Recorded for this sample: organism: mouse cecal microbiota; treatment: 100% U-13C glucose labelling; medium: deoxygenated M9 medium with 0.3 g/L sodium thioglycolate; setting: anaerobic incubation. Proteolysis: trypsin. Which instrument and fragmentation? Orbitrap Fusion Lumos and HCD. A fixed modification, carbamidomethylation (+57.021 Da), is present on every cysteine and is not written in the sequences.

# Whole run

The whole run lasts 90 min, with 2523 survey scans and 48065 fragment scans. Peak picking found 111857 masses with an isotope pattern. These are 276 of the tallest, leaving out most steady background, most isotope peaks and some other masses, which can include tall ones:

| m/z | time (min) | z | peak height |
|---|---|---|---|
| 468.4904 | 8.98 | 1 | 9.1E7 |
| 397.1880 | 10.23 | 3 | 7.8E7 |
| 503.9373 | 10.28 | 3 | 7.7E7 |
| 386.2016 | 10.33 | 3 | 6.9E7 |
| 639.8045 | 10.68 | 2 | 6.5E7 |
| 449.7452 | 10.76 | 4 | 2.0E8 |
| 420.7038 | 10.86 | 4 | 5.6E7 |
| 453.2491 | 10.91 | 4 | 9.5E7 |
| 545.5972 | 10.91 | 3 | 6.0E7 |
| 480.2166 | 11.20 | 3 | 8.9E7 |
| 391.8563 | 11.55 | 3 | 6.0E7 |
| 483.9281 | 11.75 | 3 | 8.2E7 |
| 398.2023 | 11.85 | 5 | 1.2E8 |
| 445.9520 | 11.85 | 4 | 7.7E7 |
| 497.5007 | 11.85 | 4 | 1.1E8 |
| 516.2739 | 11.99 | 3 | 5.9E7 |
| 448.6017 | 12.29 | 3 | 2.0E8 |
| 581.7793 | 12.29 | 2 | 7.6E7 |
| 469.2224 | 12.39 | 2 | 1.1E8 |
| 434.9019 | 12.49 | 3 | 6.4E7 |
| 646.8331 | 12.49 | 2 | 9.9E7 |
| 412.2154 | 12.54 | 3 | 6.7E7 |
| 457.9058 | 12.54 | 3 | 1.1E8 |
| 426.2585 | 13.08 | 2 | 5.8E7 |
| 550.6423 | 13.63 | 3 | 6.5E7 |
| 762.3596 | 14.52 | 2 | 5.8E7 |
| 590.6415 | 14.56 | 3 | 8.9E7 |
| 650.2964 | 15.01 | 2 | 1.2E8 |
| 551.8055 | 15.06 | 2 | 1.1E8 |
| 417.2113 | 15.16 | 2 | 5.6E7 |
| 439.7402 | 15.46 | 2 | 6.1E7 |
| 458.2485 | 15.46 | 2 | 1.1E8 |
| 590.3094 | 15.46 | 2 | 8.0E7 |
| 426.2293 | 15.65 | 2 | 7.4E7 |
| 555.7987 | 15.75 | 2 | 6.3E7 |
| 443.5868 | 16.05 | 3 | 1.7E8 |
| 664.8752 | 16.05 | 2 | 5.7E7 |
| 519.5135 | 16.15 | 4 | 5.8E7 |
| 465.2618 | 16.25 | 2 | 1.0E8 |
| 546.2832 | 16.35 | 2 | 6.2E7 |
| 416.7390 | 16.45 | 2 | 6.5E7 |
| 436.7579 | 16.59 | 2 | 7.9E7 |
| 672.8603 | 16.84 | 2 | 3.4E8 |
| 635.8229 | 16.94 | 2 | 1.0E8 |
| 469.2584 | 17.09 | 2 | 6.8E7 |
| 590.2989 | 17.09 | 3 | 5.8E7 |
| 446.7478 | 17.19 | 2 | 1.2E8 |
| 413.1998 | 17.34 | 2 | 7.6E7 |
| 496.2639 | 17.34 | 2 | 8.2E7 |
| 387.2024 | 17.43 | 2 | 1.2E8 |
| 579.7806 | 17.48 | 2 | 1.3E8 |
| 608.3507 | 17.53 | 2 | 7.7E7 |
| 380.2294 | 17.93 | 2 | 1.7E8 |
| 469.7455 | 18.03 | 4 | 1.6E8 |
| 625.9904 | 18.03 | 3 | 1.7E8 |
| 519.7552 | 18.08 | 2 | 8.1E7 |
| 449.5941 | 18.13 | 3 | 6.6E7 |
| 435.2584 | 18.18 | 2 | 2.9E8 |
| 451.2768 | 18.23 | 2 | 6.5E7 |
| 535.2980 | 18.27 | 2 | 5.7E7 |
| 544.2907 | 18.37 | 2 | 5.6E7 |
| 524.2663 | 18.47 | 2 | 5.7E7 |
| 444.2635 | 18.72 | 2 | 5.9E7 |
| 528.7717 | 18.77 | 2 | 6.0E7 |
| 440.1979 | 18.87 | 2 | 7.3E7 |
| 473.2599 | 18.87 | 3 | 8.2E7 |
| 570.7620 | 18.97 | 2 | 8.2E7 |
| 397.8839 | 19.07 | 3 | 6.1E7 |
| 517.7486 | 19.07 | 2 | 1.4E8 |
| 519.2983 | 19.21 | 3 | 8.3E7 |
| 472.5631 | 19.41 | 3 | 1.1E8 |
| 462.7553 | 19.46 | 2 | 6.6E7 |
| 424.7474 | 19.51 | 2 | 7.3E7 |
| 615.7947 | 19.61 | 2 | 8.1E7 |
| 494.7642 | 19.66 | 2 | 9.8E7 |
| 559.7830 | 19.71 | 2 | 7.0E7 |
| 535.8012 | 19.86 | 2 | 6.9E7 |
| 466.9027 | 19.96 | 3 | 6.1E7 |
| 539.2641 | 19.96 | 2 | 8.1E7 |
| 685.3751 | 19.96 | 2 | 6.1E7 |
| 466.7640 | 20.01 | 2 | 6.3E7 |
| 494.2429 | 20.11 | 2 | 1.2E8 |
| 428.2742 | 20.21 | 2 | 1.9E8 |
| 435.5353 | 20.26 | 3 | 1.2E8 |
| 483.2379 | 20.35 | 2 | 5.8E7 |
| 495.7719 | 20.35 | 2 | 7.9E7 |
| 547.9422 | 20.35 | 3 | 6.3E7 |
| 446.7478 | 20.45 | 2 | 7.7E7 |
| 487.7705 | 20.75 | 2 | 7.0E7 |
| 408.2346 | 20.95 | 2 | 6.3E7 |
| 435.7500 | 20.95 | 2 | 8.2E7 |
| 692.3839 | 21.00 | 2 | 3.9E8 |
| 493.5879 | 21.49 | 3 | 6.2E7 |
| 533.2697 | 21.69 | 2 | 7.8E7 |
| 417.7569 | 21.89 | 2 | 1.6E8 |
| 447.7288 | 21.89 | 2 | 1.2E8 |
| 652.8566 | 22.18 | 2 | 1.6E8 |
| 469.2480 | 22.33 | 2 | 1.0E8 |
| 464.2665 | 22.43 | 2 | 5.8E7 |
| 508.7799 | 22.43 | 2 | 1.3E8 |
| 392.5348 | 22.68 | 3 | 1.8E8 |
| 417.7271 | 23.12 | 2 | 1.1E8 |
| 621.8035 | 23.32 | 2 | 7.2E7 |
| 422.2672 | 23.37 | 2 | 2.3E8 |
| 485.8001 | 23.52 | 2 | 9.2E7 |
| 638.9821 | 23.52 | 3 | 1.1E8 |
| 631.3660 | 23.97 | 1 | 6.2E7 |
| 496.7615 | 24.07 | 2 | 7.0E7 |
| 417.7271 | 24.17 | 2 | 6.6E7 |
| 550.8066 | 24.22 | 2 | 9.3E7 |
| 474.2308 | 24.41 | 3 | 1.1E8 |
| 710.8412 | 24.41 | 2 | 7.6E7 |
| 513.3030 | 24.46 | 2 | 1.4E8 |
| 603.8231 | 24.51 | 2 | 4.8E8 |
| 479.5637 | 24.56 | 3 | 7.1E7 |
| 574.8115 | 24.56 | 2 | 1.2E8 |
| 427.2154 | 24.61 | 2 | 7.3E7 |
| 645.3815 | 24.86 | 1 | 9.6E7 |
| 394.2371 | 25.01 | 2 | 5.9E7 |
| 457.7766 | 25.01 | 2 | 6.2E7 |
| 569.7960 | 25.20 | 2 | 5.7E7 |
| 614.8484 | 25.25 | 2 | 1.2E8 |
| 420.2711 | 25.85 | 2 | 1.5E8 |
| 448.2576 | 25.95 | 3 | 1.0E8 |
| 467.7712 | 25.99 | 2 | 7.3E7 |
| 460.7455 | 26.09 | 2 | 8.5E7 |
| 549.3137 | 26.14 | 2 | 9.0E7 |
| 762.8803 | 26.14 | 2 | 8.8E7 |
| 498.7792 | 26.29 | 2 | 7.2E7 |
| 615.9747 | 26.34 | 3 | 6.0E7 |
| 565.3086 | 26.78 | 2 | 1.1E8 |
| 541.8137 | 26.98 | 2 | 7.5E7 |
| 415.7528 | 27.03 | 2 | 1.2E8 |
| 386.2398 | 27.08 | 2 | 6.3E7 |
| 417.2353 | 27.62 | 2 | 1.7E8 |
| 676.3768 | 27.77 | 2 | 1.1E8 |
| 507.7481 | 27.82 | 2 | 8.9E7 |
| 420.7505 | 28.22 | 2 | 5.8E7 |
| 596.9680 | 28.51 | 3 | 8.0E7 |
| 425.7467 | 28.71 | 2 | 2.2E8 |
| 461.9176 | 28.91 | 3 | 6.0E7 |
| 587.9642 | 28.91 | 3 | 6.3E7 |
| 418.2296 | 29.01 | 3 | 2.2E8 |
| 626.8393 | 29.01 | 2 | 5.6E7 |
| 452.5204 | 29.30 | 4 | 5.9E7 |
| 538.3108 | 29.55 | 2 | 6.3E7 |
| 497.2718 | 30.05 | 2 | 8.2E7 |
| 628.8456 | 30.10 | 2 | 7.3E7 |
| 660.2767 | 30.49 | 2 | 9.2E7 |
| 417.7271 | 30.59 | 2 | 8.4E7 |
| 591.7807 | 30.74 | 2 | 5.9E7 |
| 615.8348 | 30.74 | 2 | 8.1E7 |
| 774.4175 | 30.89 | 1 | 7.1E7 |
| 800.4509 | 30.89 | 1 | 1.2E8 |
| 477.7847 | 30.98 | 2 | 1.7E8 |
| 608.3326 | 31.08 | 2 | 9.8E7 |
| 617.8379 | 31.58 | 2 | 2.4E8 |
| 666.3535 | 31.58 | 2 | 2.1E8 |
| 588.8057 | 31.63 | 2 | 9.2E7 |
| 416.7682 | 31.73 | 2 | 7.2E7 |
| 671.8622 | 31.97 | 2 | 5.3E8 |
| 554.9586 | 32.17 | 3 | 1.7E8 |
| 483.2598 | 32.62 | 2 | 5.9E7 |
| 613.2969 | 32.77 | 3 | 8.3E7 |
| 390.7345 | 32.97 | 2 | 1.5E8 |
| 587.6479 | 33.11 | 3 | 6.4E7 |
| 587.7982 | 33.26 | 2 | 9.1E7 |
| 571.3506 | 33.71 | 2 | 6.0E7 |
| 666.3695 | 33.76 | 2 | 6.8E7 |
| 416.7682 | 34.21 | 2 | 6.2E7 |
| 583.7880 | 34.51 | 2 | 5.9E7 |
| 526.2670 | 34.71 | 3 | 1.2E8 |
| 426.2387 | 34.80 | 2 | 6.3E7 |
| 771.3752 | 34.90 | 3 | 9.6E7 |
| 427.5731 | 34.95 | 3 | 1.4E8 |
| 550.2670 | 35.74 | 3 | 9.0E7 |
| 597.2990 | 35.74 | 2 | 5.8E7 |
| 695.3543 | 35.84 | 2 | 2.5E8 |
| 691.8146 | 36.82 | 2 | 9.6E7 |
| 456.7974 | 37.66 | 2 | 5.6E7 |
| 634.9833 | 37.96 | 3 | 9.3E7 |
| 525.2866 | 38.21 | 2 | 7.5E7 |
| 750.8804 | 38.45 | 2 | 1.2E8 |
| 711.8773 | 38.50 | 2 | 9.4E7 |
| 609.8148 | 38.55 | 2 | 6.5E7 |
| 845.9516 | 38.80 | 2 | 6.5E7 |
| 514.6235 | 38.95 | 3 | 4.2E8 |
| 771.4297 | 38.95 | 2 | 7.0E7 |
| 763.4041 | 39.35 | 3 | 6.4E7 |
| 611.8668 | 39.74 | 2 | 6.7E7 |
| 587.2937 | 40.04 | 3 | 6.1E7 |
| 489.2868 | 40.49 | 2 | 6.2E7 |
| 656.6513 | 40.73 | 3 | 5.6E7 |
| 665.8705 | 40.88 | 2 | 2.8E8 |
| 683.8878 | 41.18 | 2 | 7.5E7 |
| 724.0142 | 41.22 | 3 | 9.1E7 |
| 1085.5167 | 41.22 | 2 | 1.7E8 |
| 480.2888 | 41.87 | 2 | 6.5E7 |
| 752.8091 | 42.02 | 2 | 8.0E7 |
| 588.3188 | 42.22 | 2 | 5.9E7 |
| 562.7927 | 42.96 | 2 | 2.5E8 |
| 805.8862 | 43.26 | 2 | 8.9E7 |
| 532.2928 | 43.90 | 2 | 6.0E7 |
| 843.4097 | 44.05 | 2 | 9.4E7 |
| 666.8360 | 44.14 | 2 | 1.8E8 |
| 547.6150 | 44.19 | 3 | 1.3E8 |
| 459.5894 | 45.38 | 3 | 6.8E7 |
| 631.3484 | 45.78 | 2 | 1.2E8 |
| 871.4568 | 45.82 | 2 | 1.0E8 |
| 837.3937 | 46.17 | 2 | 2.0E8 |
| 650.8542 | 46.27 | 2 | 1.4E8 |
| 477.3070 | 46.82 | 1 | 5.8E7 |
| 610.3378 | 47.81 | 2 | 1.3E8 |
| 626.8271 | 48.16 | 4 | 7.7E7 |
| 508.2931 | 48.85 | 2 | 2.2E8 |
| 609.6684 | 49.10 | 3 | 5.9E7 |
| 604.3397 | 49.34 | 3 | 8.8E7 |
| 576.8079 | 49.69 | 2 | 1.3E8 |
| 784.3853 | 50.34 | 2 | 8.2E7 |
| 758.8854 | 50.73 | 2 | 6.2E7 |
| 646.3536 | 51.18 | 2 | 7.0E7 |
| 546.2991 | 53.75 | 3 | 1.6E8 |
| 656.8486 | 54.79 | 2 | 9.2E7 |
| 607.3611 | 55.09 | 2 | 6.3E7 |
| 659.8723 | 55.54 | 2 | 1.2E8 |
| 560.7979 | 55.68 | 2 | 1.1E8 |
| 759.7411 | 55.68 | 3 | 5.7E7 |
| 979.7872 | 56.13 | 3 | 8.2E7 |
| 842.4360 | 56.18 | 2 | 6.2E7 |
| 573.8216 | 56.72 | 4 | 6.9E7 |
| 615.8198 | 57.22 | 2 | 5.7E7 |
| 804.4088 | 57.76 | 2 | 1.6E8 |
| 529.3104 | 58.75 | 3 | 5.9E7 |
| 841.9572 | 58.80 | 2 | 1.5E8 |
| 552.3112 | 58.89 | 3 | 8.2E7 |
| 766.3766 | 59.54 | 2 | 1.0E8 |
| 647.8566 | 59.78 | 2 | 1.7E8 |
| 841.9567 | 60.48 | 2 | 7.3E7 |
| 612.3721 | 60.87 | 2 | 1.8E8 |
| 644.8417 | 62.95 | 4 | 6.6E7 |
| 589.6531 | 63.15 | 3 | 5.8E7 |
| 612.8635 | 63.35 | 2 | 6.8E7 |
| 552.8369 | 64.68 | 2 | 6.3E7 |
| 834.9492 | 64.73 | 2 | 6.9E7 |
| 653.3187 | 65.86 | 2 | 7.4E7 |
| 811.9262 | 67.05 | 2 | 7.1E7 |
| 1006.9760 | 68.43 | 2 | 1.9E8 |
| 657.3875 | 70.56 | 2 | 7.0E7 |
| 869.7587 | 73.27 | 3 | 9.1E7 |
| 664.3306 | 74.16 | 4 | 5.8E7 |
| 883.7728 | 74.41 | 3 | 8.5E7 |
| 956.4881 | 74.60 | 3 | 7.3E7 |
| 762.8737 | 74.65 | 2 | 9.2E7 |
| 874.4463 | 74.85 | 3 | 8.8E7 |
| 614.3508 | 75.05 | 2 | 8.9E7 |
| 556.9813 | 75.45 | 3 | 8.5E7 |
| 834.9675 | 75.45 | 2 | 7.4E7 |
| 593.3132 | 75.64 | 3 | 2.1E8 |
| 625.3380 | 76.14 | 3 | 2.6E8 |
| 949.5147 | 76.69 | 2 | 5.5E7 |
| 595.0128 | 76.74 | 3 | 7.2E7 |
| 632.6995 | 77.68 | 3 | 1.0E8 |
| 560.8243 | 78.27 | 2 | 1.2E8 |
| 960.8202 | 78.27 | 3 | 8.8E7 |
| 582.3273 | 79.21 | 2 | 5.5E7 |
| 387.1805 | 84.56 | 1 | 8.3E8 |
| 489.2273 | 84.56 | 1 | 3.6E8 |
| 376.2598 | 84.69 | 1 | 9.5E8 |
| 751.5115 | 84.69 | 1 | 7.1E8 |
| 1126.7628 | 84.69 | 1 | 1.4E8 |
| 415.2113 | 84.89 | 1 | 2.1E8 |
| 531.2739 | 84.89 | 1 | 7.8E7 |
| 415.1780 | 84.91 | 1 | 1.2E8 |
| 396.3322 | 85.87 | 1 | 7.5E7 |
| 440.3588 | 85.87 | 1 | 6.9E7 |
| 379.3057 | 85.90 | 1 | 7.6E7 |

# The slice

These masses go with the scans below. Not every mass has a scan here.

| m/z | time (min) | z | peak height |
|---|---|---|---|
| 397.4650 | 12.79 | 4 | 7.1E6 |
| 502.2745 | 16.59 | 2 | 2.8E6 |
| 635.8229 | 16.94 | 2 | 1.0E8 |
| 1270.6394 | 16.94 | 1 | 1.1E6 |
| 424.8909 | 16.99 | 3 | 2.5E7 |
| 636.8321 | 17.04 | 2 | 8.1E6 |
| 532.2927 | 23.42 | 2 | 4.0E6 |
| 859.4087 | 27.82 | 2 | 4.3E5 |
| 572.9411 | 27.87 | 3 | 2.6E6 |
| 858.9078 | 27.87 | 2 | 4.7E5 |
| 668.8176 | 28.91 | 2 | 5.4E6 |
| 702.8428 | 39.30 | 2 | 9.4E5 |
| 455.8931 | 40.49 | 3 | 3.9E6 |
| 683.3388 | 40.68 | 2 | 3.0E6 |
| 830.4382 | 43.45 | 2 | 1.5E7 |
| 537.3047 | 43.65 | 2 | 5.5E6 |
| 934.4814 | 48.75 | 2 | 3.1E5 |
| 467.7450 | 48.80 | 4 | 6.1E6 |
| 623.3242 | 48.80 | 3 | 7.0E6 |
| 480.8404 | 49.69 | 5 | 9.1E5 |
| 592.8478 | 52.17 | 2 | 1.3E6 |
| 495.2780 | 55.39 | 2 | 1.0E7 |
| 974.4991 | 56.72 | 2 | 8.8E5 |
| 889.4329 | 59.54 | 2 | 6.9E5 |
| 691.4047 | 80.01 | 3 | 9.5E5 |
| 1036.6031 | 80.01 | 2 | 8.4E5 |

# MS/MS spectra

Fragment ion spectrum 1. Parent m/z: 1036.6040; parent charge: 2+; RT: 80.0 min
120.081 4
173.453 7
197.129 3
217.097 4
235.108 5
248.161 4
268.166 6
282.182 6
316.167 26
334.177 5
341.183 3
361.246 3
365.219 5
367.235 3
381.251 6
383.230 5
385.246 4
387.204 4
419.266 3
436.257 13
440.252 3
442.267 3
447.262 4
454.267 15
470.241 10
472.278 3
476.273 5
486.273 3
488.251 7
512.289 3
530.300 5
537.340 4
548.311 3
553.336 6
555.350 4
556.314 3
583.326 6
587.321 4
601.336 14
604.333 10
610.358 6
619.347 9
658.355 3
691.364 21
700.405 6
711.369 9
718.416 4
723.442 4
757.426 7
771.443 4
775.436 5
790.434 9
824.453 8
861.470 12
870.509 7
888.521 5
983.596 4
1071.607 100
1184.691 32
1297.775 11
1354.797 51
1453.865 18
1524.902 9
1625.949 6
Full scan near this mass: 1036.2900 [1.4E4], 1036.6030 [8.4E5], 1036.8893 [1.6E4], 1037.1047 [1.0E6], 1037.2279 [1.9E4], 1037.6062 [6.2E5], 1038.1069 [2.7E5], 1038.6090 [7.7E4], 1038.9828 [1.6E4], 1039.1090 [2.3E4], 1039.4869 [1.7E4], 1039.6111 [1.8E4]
Marked peaks: y(2) = 248.16, y(3) = 361.25, y(4) = 476.27, y(6) = 604.33, y(7) = 691.36, y(8) = 790.43, y(9) = 861.47, y(11) = 1071.61, y(12) = 1184.69, y(13) = 1297.78, y(14) = 1354.80, y(15) = 1453.87, y(16) = 1524.90, y(17) = 1625.95, b(2) = 235.11, b(3) = 334.18, b(4) = 447.26, b(5) = 548.31, b(6) = 619.35, b(7) = 718.42, b(8) = 775.44, b(9) = 888.52, b(2)-H2O = 217.10, b(3)-H2O = 316.17, b(5)-H2O = 530.30, b(6)-H2O = 601.34, b(7)-H2O = 700.41, b(8)-H2O = 757.43, b(9)-H2O = 870.51, b(10)-H2O = 983.60, a(4) = 419.27, int PIA = 282.18, int GLLP = 381.25, int VLTA = 385.25, imm. F = 120.08
Proposed peptides:
1) FSVLTAVGLLPIAVSGADITK	secure, 99%

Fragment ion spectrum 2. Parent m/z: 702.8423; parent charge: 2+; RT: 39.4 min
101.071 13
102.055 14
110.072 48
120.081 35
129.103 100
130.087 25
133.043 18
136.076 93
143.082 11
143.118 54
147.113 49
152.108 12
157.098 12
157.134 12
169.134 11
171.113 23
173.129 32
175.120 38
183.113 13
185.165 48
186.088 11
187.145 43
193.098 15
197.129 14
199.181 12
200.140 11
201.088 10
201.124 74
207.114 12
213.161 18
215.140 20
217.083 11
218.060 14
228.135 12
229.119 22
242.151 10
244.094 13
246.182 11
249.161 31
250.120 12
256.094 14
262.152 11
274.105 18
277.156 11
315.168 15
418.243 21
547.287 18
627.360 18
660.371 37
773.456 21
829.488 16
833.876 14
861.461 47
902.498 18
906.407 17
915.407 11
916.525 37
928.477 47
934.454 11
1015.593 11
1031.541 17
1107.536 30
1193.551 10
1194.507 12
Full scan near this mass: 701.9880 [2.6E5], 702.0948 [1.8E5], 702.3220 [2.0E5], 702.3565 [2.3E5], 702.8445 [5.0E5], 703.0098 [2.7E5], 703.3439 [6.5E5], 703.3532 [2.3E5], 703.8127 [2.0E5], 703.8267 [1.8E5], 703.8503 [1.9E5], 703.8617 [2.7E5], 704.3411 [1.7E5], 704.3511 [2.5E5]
Marked peaks: y(1) = 175.12, y(2) = 262.15, y(4) = 418.24, y(5) = 547.29, y(6) = 660.37, y(7) = 773.46, y(8) = 902.50, y(9) = 1031.54, b(2) = 157.10, a(2) = 129.10, imm. E = 102.06, imm. C(cam) = 133.04
Proposed peptides:
1) GVGCEEILEGVSR	secure, 99%

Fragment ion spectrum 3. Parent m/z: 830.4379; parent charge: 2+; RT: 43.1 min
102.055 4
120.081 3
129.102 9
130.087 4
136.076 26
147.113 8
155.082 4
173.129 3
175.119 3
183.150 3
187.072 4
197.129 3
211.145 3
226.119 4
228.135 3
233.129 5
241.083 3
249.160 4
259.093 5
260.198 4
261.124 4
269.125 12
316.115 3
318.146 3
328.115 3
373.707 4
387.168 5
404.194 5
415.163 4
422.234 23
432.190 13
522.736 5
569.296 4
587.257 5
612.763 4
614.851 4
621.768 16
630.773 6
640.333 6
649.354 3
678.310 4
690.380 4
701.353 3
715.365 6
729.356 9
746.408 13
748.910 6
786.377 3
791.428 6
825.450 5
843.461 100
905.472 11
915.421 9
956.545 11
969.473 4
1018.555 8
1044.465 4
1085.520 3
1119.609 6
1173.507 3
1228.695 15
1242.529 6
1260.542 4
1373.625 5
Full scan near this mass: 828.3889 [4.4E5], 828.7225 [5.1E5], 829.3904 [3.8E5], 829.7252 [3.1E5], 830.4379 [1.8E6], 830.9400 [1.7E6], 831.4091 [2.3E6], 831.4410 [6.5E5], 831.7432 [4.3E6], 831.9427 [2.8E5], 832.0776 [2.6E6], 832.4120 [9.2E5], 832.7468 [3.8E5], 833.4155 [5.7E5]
Marked peaks: y(1) = 147.11, y(2) = 260.20, y(7) = 690.38, y(8) = 791.43, y(9) = 905.47, y(10) = 1018.56, y(12) = 1228.70, y(12)++ = 614.85, y(15)++ = 748.91, b(2) = 261.12, b(3) = 318.15, b(4) = 432.19, y(1)-H2O = 129.10, y(1)-NH3 = 130.09, b(4)-NH3 = 415.16, a(2) = 233.13, a(4) = 404.19, int PGN = 269.13, imm. Y = 136.08
Proposed peptides:
1) YPGNPLLNTGSTNALK	secure, 99%

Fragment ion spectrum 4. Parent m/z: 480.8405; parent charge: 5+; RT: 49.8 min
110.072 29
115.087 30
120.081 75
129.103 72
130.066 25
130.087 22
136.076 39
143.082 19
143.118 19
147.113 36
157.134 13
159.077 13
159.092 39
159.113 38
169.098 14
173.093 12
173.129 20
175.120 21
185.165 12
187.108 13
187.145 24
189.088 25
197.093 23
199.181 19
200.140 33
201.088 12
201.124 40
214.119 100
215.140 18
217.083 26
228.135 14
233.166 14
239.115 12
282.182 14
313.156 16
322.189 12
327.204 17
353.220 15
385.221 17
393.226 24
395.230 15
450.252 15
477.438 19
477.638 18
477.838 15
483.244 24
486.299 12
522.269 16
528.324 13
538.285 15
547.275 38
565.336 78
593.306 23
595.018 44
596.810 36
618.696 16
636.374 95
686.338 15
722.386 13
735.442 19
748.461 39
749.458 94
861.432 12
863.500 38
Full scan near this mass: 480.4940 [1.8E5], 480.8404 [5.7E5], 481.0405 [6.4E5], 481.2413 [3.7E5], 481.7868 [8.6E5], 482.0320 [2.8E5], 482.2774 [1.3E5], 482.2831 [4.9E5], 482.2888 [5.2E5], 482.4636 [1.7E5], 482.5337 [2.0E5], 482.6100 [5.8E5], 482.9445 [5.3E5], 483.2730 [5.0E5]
Marked peaks: y(1) = 147.11, y(3) = 385.22, y(5) = 686.34, b(3)++ = 173.09, y(1)-H2O = 129.10, y(1)-NH3 = 130.09, precursor-NH3^5 = 477.44, imm. H = 110.07, imm. F = 120.08, imm. W = 159.09, precursor-NH3^5 M+1 = 477.64, precursor-NH3^5 M+2 = 477.84
Proposed peptides:
1) KTDLSREEFLTHAWDWTHK	uncertain, 60%

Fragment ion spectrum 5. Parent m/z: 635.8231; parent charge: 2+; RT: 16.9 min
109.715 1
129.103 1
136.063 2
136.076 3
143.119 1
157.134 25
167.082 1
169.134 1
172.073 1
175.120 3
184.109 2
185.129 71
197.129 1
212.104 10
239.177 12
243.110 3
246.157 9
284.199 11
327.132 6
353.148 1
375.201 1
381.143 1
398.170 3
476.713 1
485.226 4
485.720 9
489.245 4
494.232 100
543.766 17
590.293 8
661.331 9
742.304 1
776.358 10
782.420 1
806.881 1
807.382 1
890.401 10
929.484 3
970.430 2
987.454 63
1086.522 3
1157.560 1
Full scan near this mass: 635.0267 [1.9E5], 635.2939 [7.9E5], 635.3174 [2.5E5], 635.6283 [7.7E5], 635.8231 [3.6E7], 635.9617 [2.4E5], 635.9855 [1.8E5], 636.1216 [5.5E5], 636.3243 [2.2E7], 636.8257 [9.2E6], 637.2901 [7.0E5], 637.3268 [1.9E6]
Marked peaks: y(1) = 175.12, y(2) = 246.16, y(3) = 375.20, y(4) = 489.25, y(5) = 590.29, y(6) = 661.33, y(7) = 776.36, y(8) = 890.40, y(9) = 987.45, y(9)++ = 494.23, y(10) = 1086.52, y(10)++ = 543.77, y(11) = 1157.56, b(2) = 185.13, b(3) = 284.20, y(9)-NH3 = 970.43, y(9)-H2O++ = 485.23, y(9)-NH3++ = 485.72, a(2) = 157.13, int VP-CO = 169.13, int PN-CO = 184.11, int VP = 197.13, int PN = 212.10, int PND = 327.13, int PNDA = 398.17
Proposed peptides:
1) IAVPNDATNEAR	secure, 99%

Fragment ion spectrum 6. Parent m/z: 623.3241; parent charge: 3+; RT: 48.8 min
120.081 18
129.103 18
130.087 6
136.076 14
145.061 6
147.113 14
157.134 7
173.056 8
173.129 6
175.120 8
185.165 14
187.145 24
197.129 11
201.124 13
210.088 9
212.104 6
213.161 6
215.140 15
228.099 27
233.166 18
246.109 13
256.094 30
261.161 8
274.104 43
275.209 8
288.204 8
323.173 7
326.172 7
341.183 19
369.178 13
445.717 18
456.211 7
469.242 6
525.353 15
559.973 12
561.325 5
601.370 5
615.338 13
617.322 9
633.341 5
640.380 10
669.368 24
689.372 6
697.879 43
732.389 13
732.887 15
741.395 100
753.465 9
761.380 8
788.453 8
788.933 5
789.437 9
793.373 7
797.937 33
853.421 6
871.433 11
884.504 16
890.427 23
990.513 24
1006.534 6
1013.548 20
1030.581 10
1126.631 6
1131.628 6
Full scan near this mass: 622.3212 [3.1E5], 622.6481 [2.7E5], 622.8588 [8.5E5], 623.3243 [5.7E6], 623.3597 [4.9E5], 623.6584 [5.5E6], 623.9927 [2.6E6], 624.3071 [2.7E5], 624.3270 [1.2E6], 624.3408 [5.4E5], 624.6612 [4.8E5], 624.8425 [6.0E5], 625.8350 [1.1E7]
Marked peaks: y(1) = 147.11, y(2) = 275.21, y(4) = 525.35, y(5) = 640.38, y(6) = 753.47, y(7) = 884.50, y(8) = 1013.55, y(9) = 1126.63, y(11)++ = 669.37, y(12)++ = 697.88, y(13)++ = 741.40, y(14)++ = 797.94, b(2) = 173.06, b(3) = 274.10, y(1)-H2O = 129.10, y(1)-NH3 = 130.09, y(12)-NH3++ = 689.37, y(13)-H2O++ = 732.39, y(13)-NH3++ = 732.89, y(14)-H2O++ = 788.93, b(3)-H2O = 256.09, b(4)-H2O = 369.18, b(5)-H2O = 456.21, a(2) = 145.06, a(3) = 246.11, precursor-H2O+++ = 617.32, int LS-CO = 173.13, int TL-CO = 187.15, int TL-H2O = 197.13, int LS = 201.12, int PN = 212.10, int TL = 215.14, y(14)-H2O++ M+1 = 789.44
Proposed peptides:
1) DGTLSGPNLEMLDHLKK	secure, 99%

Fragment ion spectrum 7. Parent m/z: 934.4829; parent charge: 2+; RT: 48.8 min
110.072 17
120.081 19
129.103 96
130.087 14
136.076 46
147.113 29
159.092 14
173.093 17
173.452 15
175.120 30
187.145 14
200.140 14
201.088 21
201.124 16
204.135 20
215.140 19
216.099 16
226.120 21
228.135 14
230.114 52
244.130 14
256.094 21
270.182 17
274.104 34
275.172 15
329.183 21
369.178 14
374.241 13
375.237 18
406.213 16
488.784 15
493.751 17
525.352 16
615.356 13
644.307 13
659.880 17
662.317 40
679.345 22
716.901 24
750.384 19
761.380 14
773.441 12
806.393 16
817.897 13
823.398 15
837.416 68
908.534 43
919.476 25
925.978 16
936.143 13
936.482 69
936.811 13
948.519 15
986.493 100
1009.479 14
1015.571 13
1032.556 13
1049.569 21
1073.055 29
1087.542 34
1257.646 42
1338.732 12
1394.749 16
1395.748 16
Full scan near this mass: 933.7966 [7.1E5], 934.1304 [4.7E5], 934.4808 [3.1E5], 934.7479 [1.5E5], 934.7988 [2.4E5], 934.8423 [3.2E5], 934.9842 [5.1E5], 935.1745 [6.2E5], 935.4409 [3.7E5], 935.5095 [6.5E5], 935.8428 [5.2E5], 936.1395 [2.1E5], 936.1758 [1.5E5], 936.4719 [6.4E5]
Same neutral mass as scan 6, in a different charge state and at about the same time. Recurring here: that scan's b(3), y(1) and y(4).
Marked peaks: y(1) = 147.11, y(4) = 525.35, y(12) = 1394.75, b(3) = 274.10, y(1)-H2O = 129.10, y(1)-NH3 = 130.09, b(3)-H2O = 256.09, b(4)-H2O = 369.18, b(9)-H2O = 837.42, precursor-NH3++ = 925.98, imm. H = 110.07, y(12) M+1 = 1395.75
Proposed peptides:
1) DGTLSGPNLEMLDHLKK	probable, 90%

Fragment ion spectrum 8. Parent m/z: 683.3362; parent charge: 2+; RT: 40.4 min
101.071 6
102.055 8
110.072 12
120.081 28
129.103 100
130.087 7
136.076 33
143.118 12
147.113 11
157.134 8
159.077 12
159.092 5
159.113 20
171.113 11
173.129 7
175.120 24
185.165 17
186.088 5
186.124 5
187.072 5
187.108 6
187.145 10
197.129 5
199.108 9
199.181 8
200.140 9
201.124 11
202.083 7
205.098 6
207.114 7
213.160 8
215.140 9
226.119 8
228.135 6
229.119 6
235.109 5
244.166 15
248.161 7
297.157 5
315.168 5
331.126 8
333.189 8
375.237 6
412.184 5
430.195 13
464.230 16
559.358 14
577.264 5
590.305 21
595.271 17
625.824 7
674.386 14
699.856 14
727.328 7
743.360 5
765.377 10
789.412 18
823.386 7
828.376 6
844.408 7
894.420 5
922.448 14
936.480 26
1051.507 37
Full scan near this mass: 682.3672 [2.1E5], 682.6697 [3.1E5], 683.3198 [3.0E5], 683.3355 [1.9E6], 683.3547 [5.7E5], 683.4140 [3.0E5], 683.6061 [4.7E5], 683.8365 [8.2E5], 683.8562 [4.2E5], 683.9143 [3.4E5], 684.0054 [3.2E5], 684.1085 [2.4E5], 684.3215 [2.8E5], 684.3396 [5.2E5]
Marked peaks: y(1) = 175.12, y(3) = 375.24, y(5) = 559.36, y(6) = 674.39, y(7) = 789.41, y(8) = 936.48, y(9) = 1051.51, y(10)++ = 590.31, y(11)++ = 625.82, b(2) = 187.07, b(3) = 315.17, b(4) = 430.20, b(5) = 577.26, b(3)-H2O = 297.16, b(4)-H2O = 412.18, a(2) = 159.08, imm. F = 120.08
Proposed peptides:
1) DAKDFDDALSIR	probable, 90%
2) DAKDFDDALSLR	outside chance, 10%

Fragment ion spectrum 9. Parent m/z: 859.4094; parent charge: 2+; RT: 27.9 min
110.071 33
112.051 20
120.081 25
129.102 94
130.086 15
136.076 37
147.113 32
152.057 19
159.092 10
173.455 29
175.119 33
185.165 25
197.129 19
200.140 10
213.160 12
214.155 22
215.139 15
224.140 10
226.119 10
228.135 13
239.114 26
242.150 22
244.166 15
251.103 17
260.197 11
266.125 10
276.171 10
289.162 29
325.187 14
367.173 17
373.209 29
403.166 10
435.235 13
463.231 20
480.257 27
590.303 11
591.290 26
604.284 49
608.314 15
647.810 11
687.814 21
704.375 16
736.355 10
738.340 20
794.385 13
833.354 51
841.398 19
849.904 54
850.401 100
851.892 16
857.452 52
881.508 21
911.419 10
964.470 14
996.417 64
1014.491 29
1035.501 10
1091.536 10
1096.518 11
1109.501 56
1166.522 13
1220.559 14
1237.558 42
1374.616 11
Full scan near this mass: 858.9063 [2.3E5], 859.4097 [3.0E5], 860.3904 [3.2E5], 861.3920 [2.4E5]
Marked peaks: y(1) = 175.12, y(2) = 289.16, y(4) = 604.28, y(7) = 833.35, y(8) = 996.42, y(9) = 1109.50, y(10) = 1237.56, y(11) = 1374.62, y(11)++ = 687.81, y(12)++ = 738.34, b(2) = 242.15, b(4) = 480.26, b(5) = 608.31, b(2)-H2O = 224.14, b(3)-H2O = 325.19, b(4)-NH3 = 463.23, b(5)-H2O = 590.30, b(5)-NH3 = 591.29, b(6)-NH3 = 704.38, a(2) = 214.16, precursor-H2O++ = 849.90, precursor-NH3++ = 850.40, int IT-H2O = 197.13, int IT = 215.14, int TH = 239.11, int HQ = 266.13, int THQ = 367.17, imm. H = 110.07, imm. Y = 136.08, imm. W = 159.09
Proposed peptides:
1) QITHQLYGGDWENR selected as M+1	secure, 99%

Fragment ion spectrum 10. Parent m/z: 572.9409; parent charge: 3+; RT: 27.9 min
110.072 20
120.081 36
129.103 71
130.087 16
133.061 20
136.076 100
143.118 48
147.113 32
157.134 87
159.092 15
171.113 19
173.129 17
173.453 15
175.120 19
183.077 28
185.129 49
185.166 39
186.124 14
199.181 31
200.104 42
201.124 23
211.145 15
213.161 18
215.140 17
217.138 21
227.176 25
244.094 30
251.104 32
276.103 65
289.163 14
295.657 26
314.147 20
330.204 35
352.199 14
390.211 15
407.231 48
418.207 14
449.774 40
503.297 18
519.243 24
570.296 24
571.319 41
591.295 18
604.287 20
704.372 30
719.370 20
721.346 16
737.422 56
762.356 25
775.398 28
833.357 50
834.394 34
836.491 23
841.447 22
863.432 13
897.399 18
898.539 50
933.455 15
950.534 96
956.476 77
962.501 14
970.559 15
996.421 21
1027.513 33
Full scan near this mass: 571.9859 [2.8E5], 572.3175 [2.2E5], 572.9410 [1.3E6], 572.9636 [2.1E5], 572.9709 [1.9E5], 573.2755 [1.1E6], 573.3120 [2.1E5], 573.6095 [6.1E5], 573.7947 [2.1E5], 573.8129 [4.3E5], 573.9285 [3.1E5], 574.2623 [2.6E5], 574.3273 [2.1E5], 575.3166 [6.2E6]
Marked peaks: y(1) = 175.12, y(2) = 289.16, y(3) = 418.21, y(4) = 604.29, y(7) = 833.36, y(8) = 996.42, b(5)-NH3 = 591.30, b(5)-H2O++ = 295.66, b(6)-NH3 = 704.37, b(6)-H2O++ = 352.20, imm. H = 110.07, imm. Y = 136.08, imm. W = 159.09
Proposed peptides:
1) QITHQLYGGDWENR	probable, 90%

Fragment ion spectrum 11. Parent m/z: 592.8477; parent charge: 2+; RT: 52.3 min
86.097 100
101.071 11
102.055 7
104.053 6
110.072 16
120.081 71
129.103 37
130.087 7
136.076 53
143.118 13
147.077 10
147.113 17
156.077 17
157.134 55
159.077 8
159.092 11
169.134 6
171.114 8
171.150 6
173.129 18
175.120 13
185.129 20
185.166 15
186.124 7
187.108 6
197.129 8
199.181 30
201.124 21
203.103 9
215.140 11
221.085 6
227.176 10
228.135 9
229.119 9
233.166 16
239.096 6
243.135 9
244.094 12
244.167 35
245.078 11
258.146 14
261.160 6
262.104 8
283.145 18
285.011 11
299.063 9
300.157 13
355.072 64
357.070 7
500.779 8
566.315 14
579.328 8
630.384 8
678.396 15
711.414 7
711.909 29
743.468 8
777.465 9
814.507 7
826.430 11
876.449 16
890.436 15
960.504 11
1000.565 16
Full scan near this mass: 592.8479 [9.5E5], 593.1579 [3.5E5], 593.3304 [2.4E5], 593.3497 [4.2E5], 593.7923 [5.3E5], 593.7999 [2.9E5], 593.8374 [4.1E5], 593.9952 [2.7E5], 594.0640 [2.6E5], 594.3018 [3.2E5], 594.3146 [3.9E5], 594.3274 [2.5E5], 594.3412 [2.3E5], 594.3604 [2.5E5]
Marked peaks: y(1) = 147.11, y(5) = 630.38, y(6) = 743.47, y(7) = 814.51, y(9) = 1000.57, b(2) = 185.13, b(3) = 300.16, y(1)-H2O = 129.10, y(1)-NH3 = 130.09, y(2)-H2O = 258.15, a(2) = 157.13, imm. L/I = 86.10, imm. Q = 101.07, imm. E = 102.06
Proposed peptides:
1) ALDAAILQIEK	secure, 99%

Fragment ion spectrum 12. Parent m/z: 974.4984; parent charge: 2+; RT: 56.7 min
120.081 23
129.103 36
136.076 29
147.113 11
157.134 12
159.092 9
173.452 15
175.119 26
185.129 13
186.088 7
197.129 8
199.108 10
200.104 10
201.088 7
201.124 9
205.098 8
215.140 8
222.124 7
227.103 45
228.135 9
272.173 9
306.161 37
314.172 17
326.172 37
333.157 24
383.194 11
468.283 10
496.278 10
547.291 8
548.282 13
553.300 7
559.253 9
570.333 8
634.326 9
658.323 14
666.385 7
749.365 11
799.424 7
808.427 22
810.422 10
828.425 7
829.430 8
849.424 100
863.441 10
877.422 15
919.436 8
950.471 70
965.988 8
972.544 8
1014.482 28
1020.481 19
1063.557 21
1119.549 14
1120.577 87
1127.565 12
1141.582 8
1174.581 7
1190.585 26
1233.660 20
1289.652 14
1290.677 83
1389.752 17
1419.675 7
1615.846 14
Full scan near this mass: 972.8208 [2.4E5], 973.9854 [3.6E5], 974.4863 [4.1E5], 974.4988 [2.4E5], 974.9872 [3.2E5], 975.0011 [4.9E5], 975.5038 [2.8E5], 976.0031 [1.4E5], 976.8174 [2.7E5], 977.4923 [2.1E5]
Marked peaks: y(1) = 175.12, y(5) = 548.28, y(8) = 849.42, y(9) = 950.47, y(10) = 1063.56, y(11) = 1120.58, y(12) = 1233.66, y(13) = 1290.68, y(14) = 1389.75, y(16) = 1615.85, y(16)++ = 808.43, b(2) = 205.10, b(3) = 333.16, b(5) = 559.25, b(6) = 658.32, b(8) = 828.43, y(16)-H2O++ = 799.42, b(8)-H2O = 810.42, precursor-NH3++ = 965.99, int GQ = 186.09, int IT-H2O = 197.13, int TP = 199.11, int IT = 215.14, int PE = 227.10, int GLG = 228.14, int PEV = 326.17, int PEVG = 383.19, int PEVGL = 496.28, int PEVGLG = 553.30, imm. F = 120.08
Proposed peptides:
1) FGQPEVGLGITPGFSGTQR	secure, 99%

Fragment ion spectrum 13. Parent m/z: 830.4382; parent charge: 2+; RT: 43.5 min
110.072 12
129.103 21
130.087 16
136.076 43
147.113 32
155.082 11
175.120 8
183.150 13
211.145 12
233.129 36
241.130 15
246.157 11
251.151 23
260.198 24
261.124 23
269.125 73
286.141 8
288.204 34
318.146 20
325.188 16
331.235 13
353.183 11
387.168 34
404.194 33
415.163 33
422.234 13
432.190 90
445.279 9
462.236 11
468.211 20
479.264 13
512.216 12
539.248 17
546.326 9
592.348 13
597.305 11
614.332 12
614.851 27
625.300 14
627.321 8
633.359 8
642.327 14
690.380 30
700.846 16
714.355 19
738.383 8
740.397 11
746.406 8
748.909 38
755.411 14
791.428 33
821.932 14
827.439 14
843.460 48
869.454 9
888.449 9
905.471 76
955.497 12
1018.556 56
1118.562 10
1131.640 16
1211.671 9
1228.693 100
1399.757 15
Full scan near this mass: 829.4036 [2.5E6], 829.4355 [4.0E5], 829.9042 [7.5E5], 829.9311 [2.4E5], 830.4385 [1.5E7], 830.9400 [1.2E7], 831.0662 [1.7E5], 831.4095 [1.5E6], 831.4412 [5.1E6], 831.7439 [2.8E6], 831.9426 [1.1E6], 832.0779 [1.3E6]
The same precursor as scan 3 and at about the same time. Recurring here: that scan's y(2), y(7), y(8), y(9), y(10), y(12), y(12)++ and y(15)++.
Marked peaks: y(1) = 147.11, y(2) = 260.20, y(3) = 331.24, y(4) = 445.28, y(5) = 546.33, y(6) = 633.36, y(7) = 690.38, y(8) = 791.43, y(9) = 905.47, y(10) = 1018.56, y(11) = 1131.64, y(12) = 1228.69, y(12)++ = 614.85, y(14) = 1399.76, y(15)++ = 748.91, b(2) = 261.12, b(3) = 318.15, b(4) = 432.19, b(6) = 642.33, b(7) = 755.41, b(8) = 869.45, y(1)-H2O = 129.10, y(1)-NH3 = 130.09, y(9)-NH3 = 888.45, y(12)-NH3 = 1211.67, y(15)-NH3++ = 740.40, b(4)-NH3 = 415.16, b(5)-NH3 = 512.22, b(6)-NH3 = 625.30, b(7)-NH3 = 738.38, a(2) = 233.13, a(4) = 404.19, a(6) = 614.33, precursor-NH3++ = 821.93, int PG = 155.08, int PL-CO = 183.15, int PL = 211.15, int PGN = 269.13, int NPL = 325.19, int PGNPL = 479.26, int PGNPLL = 592.35, imm. Y = 136.08
Proposed peptides:
1) YPGNPLLNTGSTNALK	secure, 99%

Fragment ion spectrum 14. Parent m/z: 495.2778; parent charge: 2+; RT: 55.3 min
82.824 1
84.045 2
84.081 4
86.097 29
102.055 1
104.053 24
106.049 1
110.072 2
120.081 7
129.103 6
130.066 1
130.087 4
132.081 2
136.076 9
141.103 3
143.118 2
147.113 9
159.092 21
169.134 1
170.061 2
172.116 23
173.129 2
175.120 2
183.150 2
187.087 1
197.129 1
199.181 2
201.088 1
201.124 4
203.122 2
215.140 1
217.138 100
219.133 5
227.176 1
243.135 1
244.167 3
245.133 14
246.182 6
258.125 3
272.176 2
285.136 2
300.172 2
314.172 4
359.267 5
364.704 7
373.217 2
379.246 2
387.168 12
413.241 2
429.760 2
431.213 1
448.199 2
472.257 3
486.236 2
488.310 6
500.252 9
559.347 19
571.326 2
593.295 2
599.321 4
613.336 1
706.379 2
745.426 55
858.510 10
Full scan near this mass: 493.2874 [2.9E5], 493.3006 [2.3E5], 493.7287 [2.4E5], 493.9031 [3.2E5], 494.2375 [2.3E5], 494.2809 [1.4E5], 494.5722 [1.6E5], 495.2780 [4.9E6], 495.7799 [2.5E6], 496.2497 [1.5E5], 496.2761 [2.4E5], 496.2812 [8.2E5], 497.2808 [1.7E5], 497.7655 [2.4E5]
Marked peaks: y(1) = 147.11, y(2) = 246.18, y(3) = 359.27, y(4) = 488.31, y(5) = 559.35, y(6) = 745.43, y(6)++ = 373.22, y(7) = 858.51, y(7)++ = 429.76, b(2) = 245.13, b(3) = 431.21, y(1)-H2O = 129.10, y(1)-NH3 = 130.09, y(6)-NH3++ = 364.70, a(2) = 217.14, int AE = 201.09, int EI-CO = 215.14, int EI = 243.14, int WA = 258.13, int LW-CO = 272.18, int LW = 300.17, int AEI = 314.17, int WAE = 387.17, int AEIV = 413.24, int LWAE = 500.25, imm. E-H2O = 84.05, imm. K-NH3 = 84.08, imm. L/I = 86.10, imm. E = 102.06, imm. M = 104.05, imm. W = 159.09
Proposed peptides:
1) MLWAEIVK	secure, 99%

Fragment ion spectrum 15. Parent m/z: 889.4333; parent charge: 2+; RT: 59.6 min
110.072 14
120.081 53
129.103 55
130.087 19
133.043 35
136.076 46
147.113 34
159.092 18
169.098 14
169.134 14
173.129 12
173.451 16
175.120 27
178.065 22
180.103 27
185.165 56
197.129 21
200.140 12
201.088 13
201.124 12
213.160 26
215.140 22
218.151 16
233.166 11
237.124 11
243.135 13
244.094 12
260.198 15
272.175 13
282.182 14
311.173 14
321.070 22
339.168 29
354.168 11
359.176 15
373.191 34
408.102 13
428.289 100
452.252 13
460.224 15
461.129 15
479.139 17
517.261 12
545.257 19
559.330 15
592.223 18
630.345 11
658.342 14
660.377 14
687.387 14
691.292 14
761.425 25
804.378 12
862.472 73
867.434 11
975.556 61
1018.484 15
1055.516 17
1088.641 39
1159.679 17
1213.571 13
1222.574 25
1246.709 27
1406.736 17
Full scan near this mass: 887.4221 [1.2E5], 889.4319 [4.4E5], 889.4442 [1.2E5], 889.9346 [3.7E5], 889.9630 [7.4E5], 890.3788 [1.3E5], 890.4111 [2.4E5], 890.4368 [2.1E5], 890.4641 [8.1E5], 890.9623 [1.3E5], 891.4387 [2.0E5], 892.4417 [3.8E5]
Marked peaks: no assignments
Proposed peptides: no peptide assigned

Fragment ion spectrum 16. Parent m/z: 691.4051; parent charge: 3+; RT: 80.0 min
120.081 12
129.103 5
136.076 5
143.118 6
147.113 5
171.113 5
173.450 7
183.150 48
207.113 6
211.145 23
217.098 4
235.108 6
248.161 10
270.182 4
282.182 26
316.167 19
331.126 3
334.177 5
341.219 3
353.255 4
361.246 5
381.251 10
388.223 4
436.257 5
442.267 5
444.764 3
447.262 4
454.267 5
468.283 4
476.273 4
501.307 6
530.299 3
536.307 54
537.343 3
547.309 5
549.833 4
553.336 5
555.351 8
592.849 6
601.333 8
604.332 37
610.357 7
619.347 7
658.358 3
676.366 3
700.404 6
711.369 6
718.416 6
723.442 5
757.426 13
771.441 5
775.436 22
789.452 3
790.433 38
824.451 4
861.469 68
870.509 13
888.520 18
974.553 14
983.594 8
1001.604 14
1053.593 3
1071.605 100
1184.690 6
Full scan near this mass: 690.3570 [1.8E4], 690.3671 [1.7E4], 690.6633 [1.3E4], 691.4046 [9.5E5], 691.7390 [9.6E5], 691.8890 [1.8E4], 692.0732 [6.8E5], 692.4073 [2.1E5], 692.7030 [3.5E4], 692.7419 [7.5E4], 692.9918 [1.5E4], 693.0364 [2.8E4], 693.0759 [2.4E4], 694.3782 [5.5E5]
Same neutral mass as scan 1, in a different charge state and at about the same time. Shared peaks include that scan's y(2), y(3), y(4), y(6), y(8), y(9), y(11) and y(12).
Marked peaks: y(1) = 147.11, y(2) = 248.16, y(3) = 361.25, y(4) = 476.27, y(5) = 547.31, y(6) = 604.33, y(8) = 790.43, y(9) = 861.47, y(10) = 974.55, y(11) = 1071.61, y(11)++ = 536.31, y(12) = 1184.69, y(12)++ = 592.85, b(2) = 235.11, b(3) = 334.18, b(4) = 447.26, b(6) = 619.35, b(7) = 718.42, b(8) = 775.44, b(9) = 888.52, b(10) = 1001.60, y(1)-H2O = 129.10, y(11)-H2O = 1053.59, b(2)-H2O = 217.10, b(3)-H2O = 316.17, b(5)-H2O = 530.30, b(6)-H2O = 601.33, b(7)-H2O = 700.40, b(8)-H2O = 757.43, b(9)-H2O = 870.51, b(10)-H2O = 983.59, a(2) = 207.11, int AV-CO = 143.12, int AV = 171.11, int LP-CO = 183.15, int LP = 211.15, int VGL = 270.18, int PIA = 282.18, int SGAD = 331.13, int AVGL = 341.22, int GLLP = 381.25, int PIAVS = 468.28, imm. F = 120.08
Proposed peptides:
1) FSVLTAVGLLPIAVSGADITK	secure, 99%

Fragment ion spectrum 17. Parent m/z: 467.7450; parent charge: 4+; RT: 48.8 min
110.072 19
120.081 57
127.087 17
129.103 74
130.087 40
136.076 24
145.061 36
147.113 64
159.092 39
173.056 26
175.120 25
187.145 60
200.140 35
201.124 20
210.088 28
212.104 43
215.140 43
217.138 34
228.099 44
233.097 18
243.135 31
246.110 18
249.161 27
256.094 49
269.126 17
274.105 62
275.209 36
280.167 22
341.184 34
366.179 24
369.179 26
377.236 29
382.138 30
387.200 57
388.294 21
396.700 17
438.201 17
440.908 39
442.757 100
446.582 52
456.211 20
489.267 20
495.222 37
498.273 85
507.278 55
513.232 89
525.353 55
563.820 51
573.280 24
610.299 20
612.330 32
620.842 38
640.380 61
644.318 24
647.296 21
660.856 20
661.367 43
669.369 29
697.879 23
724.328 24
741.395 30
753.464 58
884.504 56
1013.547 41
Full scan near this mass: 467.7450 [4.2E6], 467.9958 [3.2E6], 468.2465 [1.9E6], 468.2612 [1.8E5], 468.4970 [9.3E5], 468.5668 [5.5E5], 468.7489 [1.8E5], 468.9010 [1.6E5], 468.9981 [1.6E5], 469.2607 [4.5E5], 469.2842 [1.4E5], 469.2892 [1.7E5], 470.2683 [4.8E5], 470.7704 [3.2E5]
Same neutral mass as scan 7, in a different charge state and at about the same time. The peaks in common include scan 7's b(3), y(1) and y(4).
Marked peaks: y(1) = 147.11, y(2) = 275.21, y(3) = 388.29, y(4) = 525.35, y(5) = 640.38, y(6) = 753.46, y(6)++ = 377.24, y(7) = 884.50, y(7)++ = 442.76, y(8) = 1013.55, y(8)++ = 507.28, y(9)++ = 563.82, y(10)++ = 620.84, y(11)++ = 669.37, y(11)+++ = 446.58, y(12)++ = 697.88, y(13)++ = 741.40, b(2) = 173.06, b(3) = 274.11, y(1)-H2O = 129.10, y(1)-NH3 = 130.09, y(8)-H2O++ = 498.27, y(10)-NH3++ = 612.33, y(11)-NH3++ = 660.86, b(3)-H2O = 256.09, b(4)-H2O = 369.18, b(5)-H2O = 456.21, b(6)-H2O = 513.23, b(8)-H2O = 724.33, a(2) = 145.06, a(3) = 246.11, int TL-CO = 187.15, int LS = 201.12, int PN = 212.10, int TL = 215.14, int LE = 243.14, int GPN = 269.13, int LDH = 366.18, imm. H = 110.07
Proposed peptides:
1) DGTLSGPNLEMLDHLKK	secure, 99%

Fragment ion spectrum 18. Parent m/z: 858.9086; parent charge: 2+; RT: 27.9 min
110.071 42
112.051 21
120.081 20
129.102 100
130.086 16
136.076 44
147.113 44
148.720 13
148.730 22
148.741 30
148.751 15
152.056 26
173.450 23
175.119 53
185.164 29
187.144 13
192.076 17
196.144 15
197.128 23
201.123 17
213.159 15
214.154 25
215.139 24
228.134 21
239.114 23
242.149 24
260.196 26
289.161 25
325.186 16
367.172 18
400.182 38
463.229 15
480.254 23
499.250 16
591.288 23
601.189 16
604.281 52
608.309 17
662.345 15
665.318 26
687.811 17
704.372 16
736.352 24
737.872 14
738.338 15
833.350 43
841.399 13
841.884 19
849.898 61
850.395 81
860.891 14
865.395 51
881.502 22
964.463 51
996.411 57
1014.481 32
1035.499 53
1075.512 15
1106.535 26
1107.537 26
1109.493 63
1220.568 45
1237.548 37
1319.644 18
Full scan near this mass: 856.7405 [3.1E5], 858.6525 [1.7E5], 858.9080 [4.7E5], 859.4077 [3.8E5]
Same neutral mass as scan 10, at another charge and at about the same time. Recurring here: that scan's y(1), y(2), y(4), y(7) and y(8).
Marked peaks: y(1) = 175.12, y(2) = 289.16, y(4) = 604.28, y(7) = 833.35, y(8) = 996.41, y(9) = 1109.49, y(10) = 1237.55, y(11)++ = 687.81, y(12)++ = 738.34, b(2) = 242.15, b(4) = 480.25, b(5) = 608.31, b(3)-H2O = 325.19, b(4)-NH3 = 463.23, b(5)-NH3 = 591.29, b(6)-NH3 = 704.37, a(2) = 214.15, precursor-H2O++ = 849.90, precursor-NH3++ = 850.40, int IT-CO = 187.14, int IT-H2O = 197.13, int IT = 215.14, int TH = 239.11, int THQ = 367.17, imm. H = 110.07, imm. Y = 136.08
Proposed peptides:
1) QITHQLYGGDWENR	secure, 99%

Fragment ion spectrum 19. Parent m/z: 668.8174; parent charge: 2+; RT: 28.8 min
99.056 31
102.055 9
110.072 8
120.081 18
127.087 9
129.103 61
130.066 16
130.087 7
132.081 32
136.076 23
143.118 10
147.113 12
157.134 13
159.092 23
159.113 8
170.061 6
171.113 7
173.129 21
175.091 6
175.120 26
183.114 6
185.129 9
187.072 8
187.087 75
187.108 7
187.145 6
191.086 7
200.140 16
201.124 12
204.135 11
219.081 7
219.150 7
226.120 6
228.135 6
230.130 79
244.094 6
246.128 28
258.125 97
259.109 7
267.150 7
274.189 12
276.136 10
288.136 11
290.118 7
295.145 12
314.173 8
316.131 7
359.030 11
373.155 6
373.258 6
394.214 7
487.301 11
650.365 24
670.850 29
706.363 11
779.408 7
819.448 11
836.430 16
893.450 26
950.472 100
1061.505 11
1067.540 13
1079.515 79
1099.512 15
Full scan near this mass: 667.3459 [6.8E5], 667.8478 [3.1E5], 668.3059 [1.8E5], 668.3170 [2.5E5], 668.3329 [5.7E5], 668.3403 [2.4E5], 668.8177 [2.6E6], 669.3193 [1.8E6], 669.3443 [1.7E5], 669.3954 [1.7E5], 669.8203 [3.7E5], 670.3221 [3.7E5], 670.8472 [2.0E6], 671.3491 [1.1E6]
Marked peaks: y(1) = 175.12, y(2) = 274.19, y(3) = 373.26, y(4) = 487.30, y(5) = 650.37, y(6) = 779.41, y(7) = 836.43, y(8) = 893.45, y(9) = 950.47, y(10) = 1079.52, b(2) = 258.13, y(10)-H2O = 1061.51, a(2) = 230.13, int EG = 187.07, int EGG = 244.09, int WE-CO = 288.14, int WE = 316.13, int WEG = 373.16, imm. E = 102.06, imm. Y = 136.08, imm. W = 159.09
Proposed peptides:
1) AWEGGGEYNVVR	secure, 99%

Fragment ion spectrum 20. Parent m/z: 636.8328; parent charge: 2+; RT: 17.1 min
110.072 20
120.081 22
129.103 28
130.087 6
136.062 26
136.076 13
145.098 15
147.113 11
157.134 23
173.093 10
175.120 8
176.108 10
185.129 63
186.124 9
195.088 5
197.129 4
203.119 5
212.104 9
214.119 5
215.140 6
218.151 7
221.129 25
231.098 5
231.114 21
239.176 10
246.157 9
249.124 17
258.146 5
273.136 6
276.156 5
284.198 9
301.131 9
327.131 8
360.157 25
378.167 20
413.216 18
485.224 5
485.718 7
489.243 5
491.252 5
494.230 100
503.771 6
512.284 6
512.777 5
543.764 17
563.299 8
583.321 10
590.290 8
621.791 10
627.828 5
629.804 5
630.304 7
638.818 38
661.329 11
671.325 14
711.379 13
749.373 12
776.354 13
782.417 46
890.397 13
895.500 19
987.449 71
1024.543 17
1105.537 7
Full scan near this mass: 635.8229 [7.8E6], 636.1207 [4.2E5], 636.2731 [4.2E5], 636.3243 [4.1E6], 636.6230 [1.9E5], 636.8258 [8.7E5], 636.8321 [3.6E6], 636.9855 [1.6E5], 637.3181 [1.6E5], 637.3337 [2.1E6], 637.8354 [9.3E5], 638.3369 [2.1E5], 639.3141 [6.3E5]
Marked peaks: y(1) = 175.12, y(2) = 246.16, y(4) = 489.24, y(5) = 590.29, y(6) = 661.33, y(7) = 776.35, y(8) = 890.40, y(9) = 987.45, y(9)++ = 494.23, y(10)++ = 543.76, b(2) = 185.13, b(3) = 284.20, y(9)-H2O++ = 485.22, y(9)-NH3++ = 485.72, a(2) = 157.13, int AT-CO = 145.10, int AT = 173.09, int VP = 197.13, int PN = 212.10, int PND = 327.13
Proposed peptides:
1) IAVPNDATNEAR selected as M+2	probable, 90%

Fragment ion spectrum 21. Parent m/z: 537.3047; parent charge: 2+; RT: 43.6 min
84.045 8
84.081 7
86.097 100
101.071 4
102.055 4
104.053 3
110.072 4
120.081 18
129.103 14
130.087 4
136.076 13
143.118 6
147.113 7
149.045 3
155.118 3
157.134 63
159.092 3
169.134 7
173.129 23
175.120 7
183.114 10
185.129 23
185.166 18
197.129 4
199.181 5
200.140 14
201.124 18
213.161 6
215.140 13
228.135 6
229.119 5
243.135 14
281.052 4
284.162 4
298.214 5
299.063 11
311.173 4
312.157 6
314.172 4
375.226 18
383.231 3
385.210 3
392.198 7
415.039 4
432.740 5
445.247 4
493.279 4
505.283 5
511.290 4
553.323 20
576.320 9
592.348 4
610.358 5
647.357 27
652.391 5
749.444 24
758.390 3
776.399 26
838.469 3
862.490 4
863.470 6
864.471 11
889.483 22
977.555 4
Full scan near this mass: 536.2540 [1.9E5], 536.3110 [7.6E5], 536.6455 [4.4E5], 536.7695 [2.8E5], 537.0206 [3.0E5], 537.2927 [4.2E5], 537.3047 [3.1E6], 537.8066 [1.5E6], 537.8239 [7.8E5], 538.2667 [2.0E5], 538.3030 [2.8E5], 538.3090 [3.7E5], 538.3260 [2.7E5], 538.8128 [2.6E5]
Marked peaks: y(1) = 147.11, y(3) = 392.20, y(4) = 505.28, y(5) = 576.32, y(6) = 647.36, y(7) = 776.40, y(8) = 889.48, y(8)++ = 445.25, b(2) = 185.13, b(3) = 298.21, y(1)-H2O = 129.10, y(1)-NH3 = 130.09, y(7)-H2O = 758.39, y(9)-NH3++ = 493.28, a(2) = 157.13, int LN-CO = 200.14, int IE-CO = 215.14, int LN = 228.14, int IE = 243.14, int IEA = 314.17, int IEAA = 385.21, imm. E-H2O = 84.05, imm. K-NH3 = 84.08, imm. L/I = 86.10, imm. E = 102.06, imm. M = 104.05
Proposed peptides:
1) AIIEAALNMK	secure, 99%

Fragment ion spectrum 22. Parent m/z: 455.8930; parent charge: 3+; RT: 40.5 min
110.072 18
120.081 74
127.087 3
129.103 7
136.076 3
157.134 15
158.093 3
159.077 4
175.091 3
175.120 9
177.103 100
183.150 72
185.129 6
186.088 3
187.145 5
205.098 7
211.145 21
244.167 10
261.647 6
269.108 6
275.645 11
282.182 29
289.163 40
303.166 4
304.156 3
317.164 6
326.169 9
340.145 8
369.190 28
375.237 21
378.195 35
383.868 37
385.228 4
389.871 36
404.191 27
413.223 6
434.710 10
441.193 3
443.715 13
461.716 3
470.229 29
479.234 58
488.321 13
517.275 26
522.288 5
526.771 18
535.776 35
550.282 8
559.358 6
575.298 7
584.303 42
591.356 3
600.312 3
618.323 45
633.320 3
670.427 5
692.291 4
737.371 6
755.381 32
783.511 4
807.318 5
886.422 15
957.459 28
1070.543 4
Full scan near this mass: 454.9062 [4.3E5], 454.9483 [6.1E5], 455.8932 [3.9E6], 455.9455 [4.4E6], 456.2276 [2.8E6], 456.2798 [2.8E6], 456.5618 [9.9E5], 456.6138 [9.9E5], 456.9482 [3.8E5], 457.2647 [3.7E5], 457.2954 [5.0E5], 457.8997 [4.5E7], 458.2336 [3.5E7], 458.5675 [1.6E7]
The same neutral mass as scan 8, at another charge and at about the same time. The peaks in common include that scan's y(1), y(3) and y(5).
Marked peaks: y(1) = 175.12, y(3) = 375.24, y(4) = 488.32, y(5) = 559.36, b(6) = 692.29, b(7) = 807.32, y(1)-NH3 = 158.09, a(2) = 159.08, imm. F = 120.08
Proposed peptides:
1) DAKDFDDALSIR	favoured, 80%
2) DAKDFDDALSLR	outside chance, 10%

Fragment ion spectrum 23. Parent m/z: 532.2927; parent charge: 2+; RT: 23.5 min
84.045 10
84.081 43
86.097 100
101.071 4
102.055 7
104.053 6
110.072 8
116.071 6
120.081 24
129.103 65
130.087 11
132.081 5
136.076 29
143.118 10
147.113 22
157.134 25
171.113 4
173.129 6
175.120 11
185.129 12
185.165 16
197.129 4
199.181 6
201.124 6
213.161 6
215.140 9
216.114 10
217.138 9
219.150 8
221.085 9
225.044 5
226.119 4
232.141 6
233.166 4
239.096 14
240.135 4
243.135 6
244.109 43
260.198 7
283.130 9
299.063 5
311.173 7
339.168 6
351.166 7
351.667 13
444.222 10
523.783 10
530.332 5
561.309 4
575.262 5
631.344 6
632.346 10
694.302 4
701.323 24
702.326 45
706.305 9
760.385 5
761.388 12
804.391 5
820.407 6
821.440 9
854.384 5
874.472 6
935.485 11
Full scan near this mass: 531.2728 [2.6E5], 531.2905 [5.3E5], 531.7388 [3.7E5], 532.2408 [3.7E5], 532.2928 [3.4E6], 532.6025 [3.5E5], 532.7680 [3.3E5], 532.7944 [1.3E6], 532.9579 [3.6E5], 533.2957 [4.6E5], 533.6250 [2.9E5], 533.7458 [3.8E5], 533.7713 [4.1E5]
Marked peaks: y(1) = 147.11, y(2) = 260.20, y(7) = 821.44, y(8) = 935.49, b(7) = 804.39, y(1)-H2O = 129.10, y(1)-NH3 = 130.09, b(2)-NH3 = 226.12, b(4)-NH3 = 444.22, precursor-NH3++ = 523.78, imm. E-H2O = 84.05, imm. K-NH3 = 84.08, imm. L/I = 86.10, imm. E = 102.06, imm. F = 120.08
Proposed peptides:
1) KNAFDEVLK	secure, 99%

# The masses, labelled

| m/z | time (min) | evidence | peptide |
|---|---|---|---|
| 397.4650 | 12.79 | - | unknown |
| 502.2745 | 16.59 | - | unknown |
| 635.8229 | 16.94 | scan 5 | IAVPNDATNEAR |
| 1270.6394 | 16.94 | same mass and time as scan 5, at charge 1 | IAVPNDATNEAR |
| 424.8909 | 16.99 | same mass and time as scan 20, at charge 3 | IAVPNDATNEAR selected as M+2 |
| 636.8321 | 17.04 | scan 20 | IAVPNDATNEAR selected as M+2 |
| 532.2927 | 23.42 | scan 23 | KNAFDEVLK |
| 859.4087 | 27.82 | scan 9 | QITHQLYGGDWENR selected as M+1 |
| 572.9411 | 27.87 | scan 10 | QITHQLYGGDWENR |
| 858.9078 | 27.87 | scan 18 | QITHQLYGGDWENR |
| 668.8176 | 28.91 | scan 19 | AWEGGGEYNVVR |
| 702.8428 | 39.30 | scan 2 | GVGCEEILEGVSR |
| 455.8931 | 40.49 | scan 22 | DAKDFDDALSIR (I or L uncertain) |
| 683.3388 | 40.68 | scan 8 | DAKDFDDALSIR |
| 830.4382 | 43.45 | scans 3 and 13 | YPGNPLLNTGSTNALK |
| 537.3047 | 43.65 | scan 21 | AIIEAALNMK |
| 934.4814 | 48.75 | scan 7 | DGTLSGPNLEMLDHLKK |
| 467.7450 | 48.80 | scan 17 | DGTLSGPNLEMLDHLKK |
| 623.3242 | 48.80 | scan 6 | DGTLSGPNLEMLDHLKK |
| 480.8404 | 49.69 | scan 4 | KTDLSREEFLTHAWDWTHK (uncertain) |
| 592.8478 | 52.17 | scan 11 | ALDAAILQIEK |
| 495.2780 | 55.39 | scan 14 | MLWAEIVK |
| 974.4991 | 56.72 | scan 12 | FGQPEVGLGITPGFSGTQR |
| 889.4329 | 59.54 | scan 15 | unknown |
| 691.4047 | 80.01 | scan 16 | FSVLTAVGLLPIAVSGADITK |
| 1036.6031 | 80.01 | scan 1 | FSVLTAVGLLPIAVSGADITK |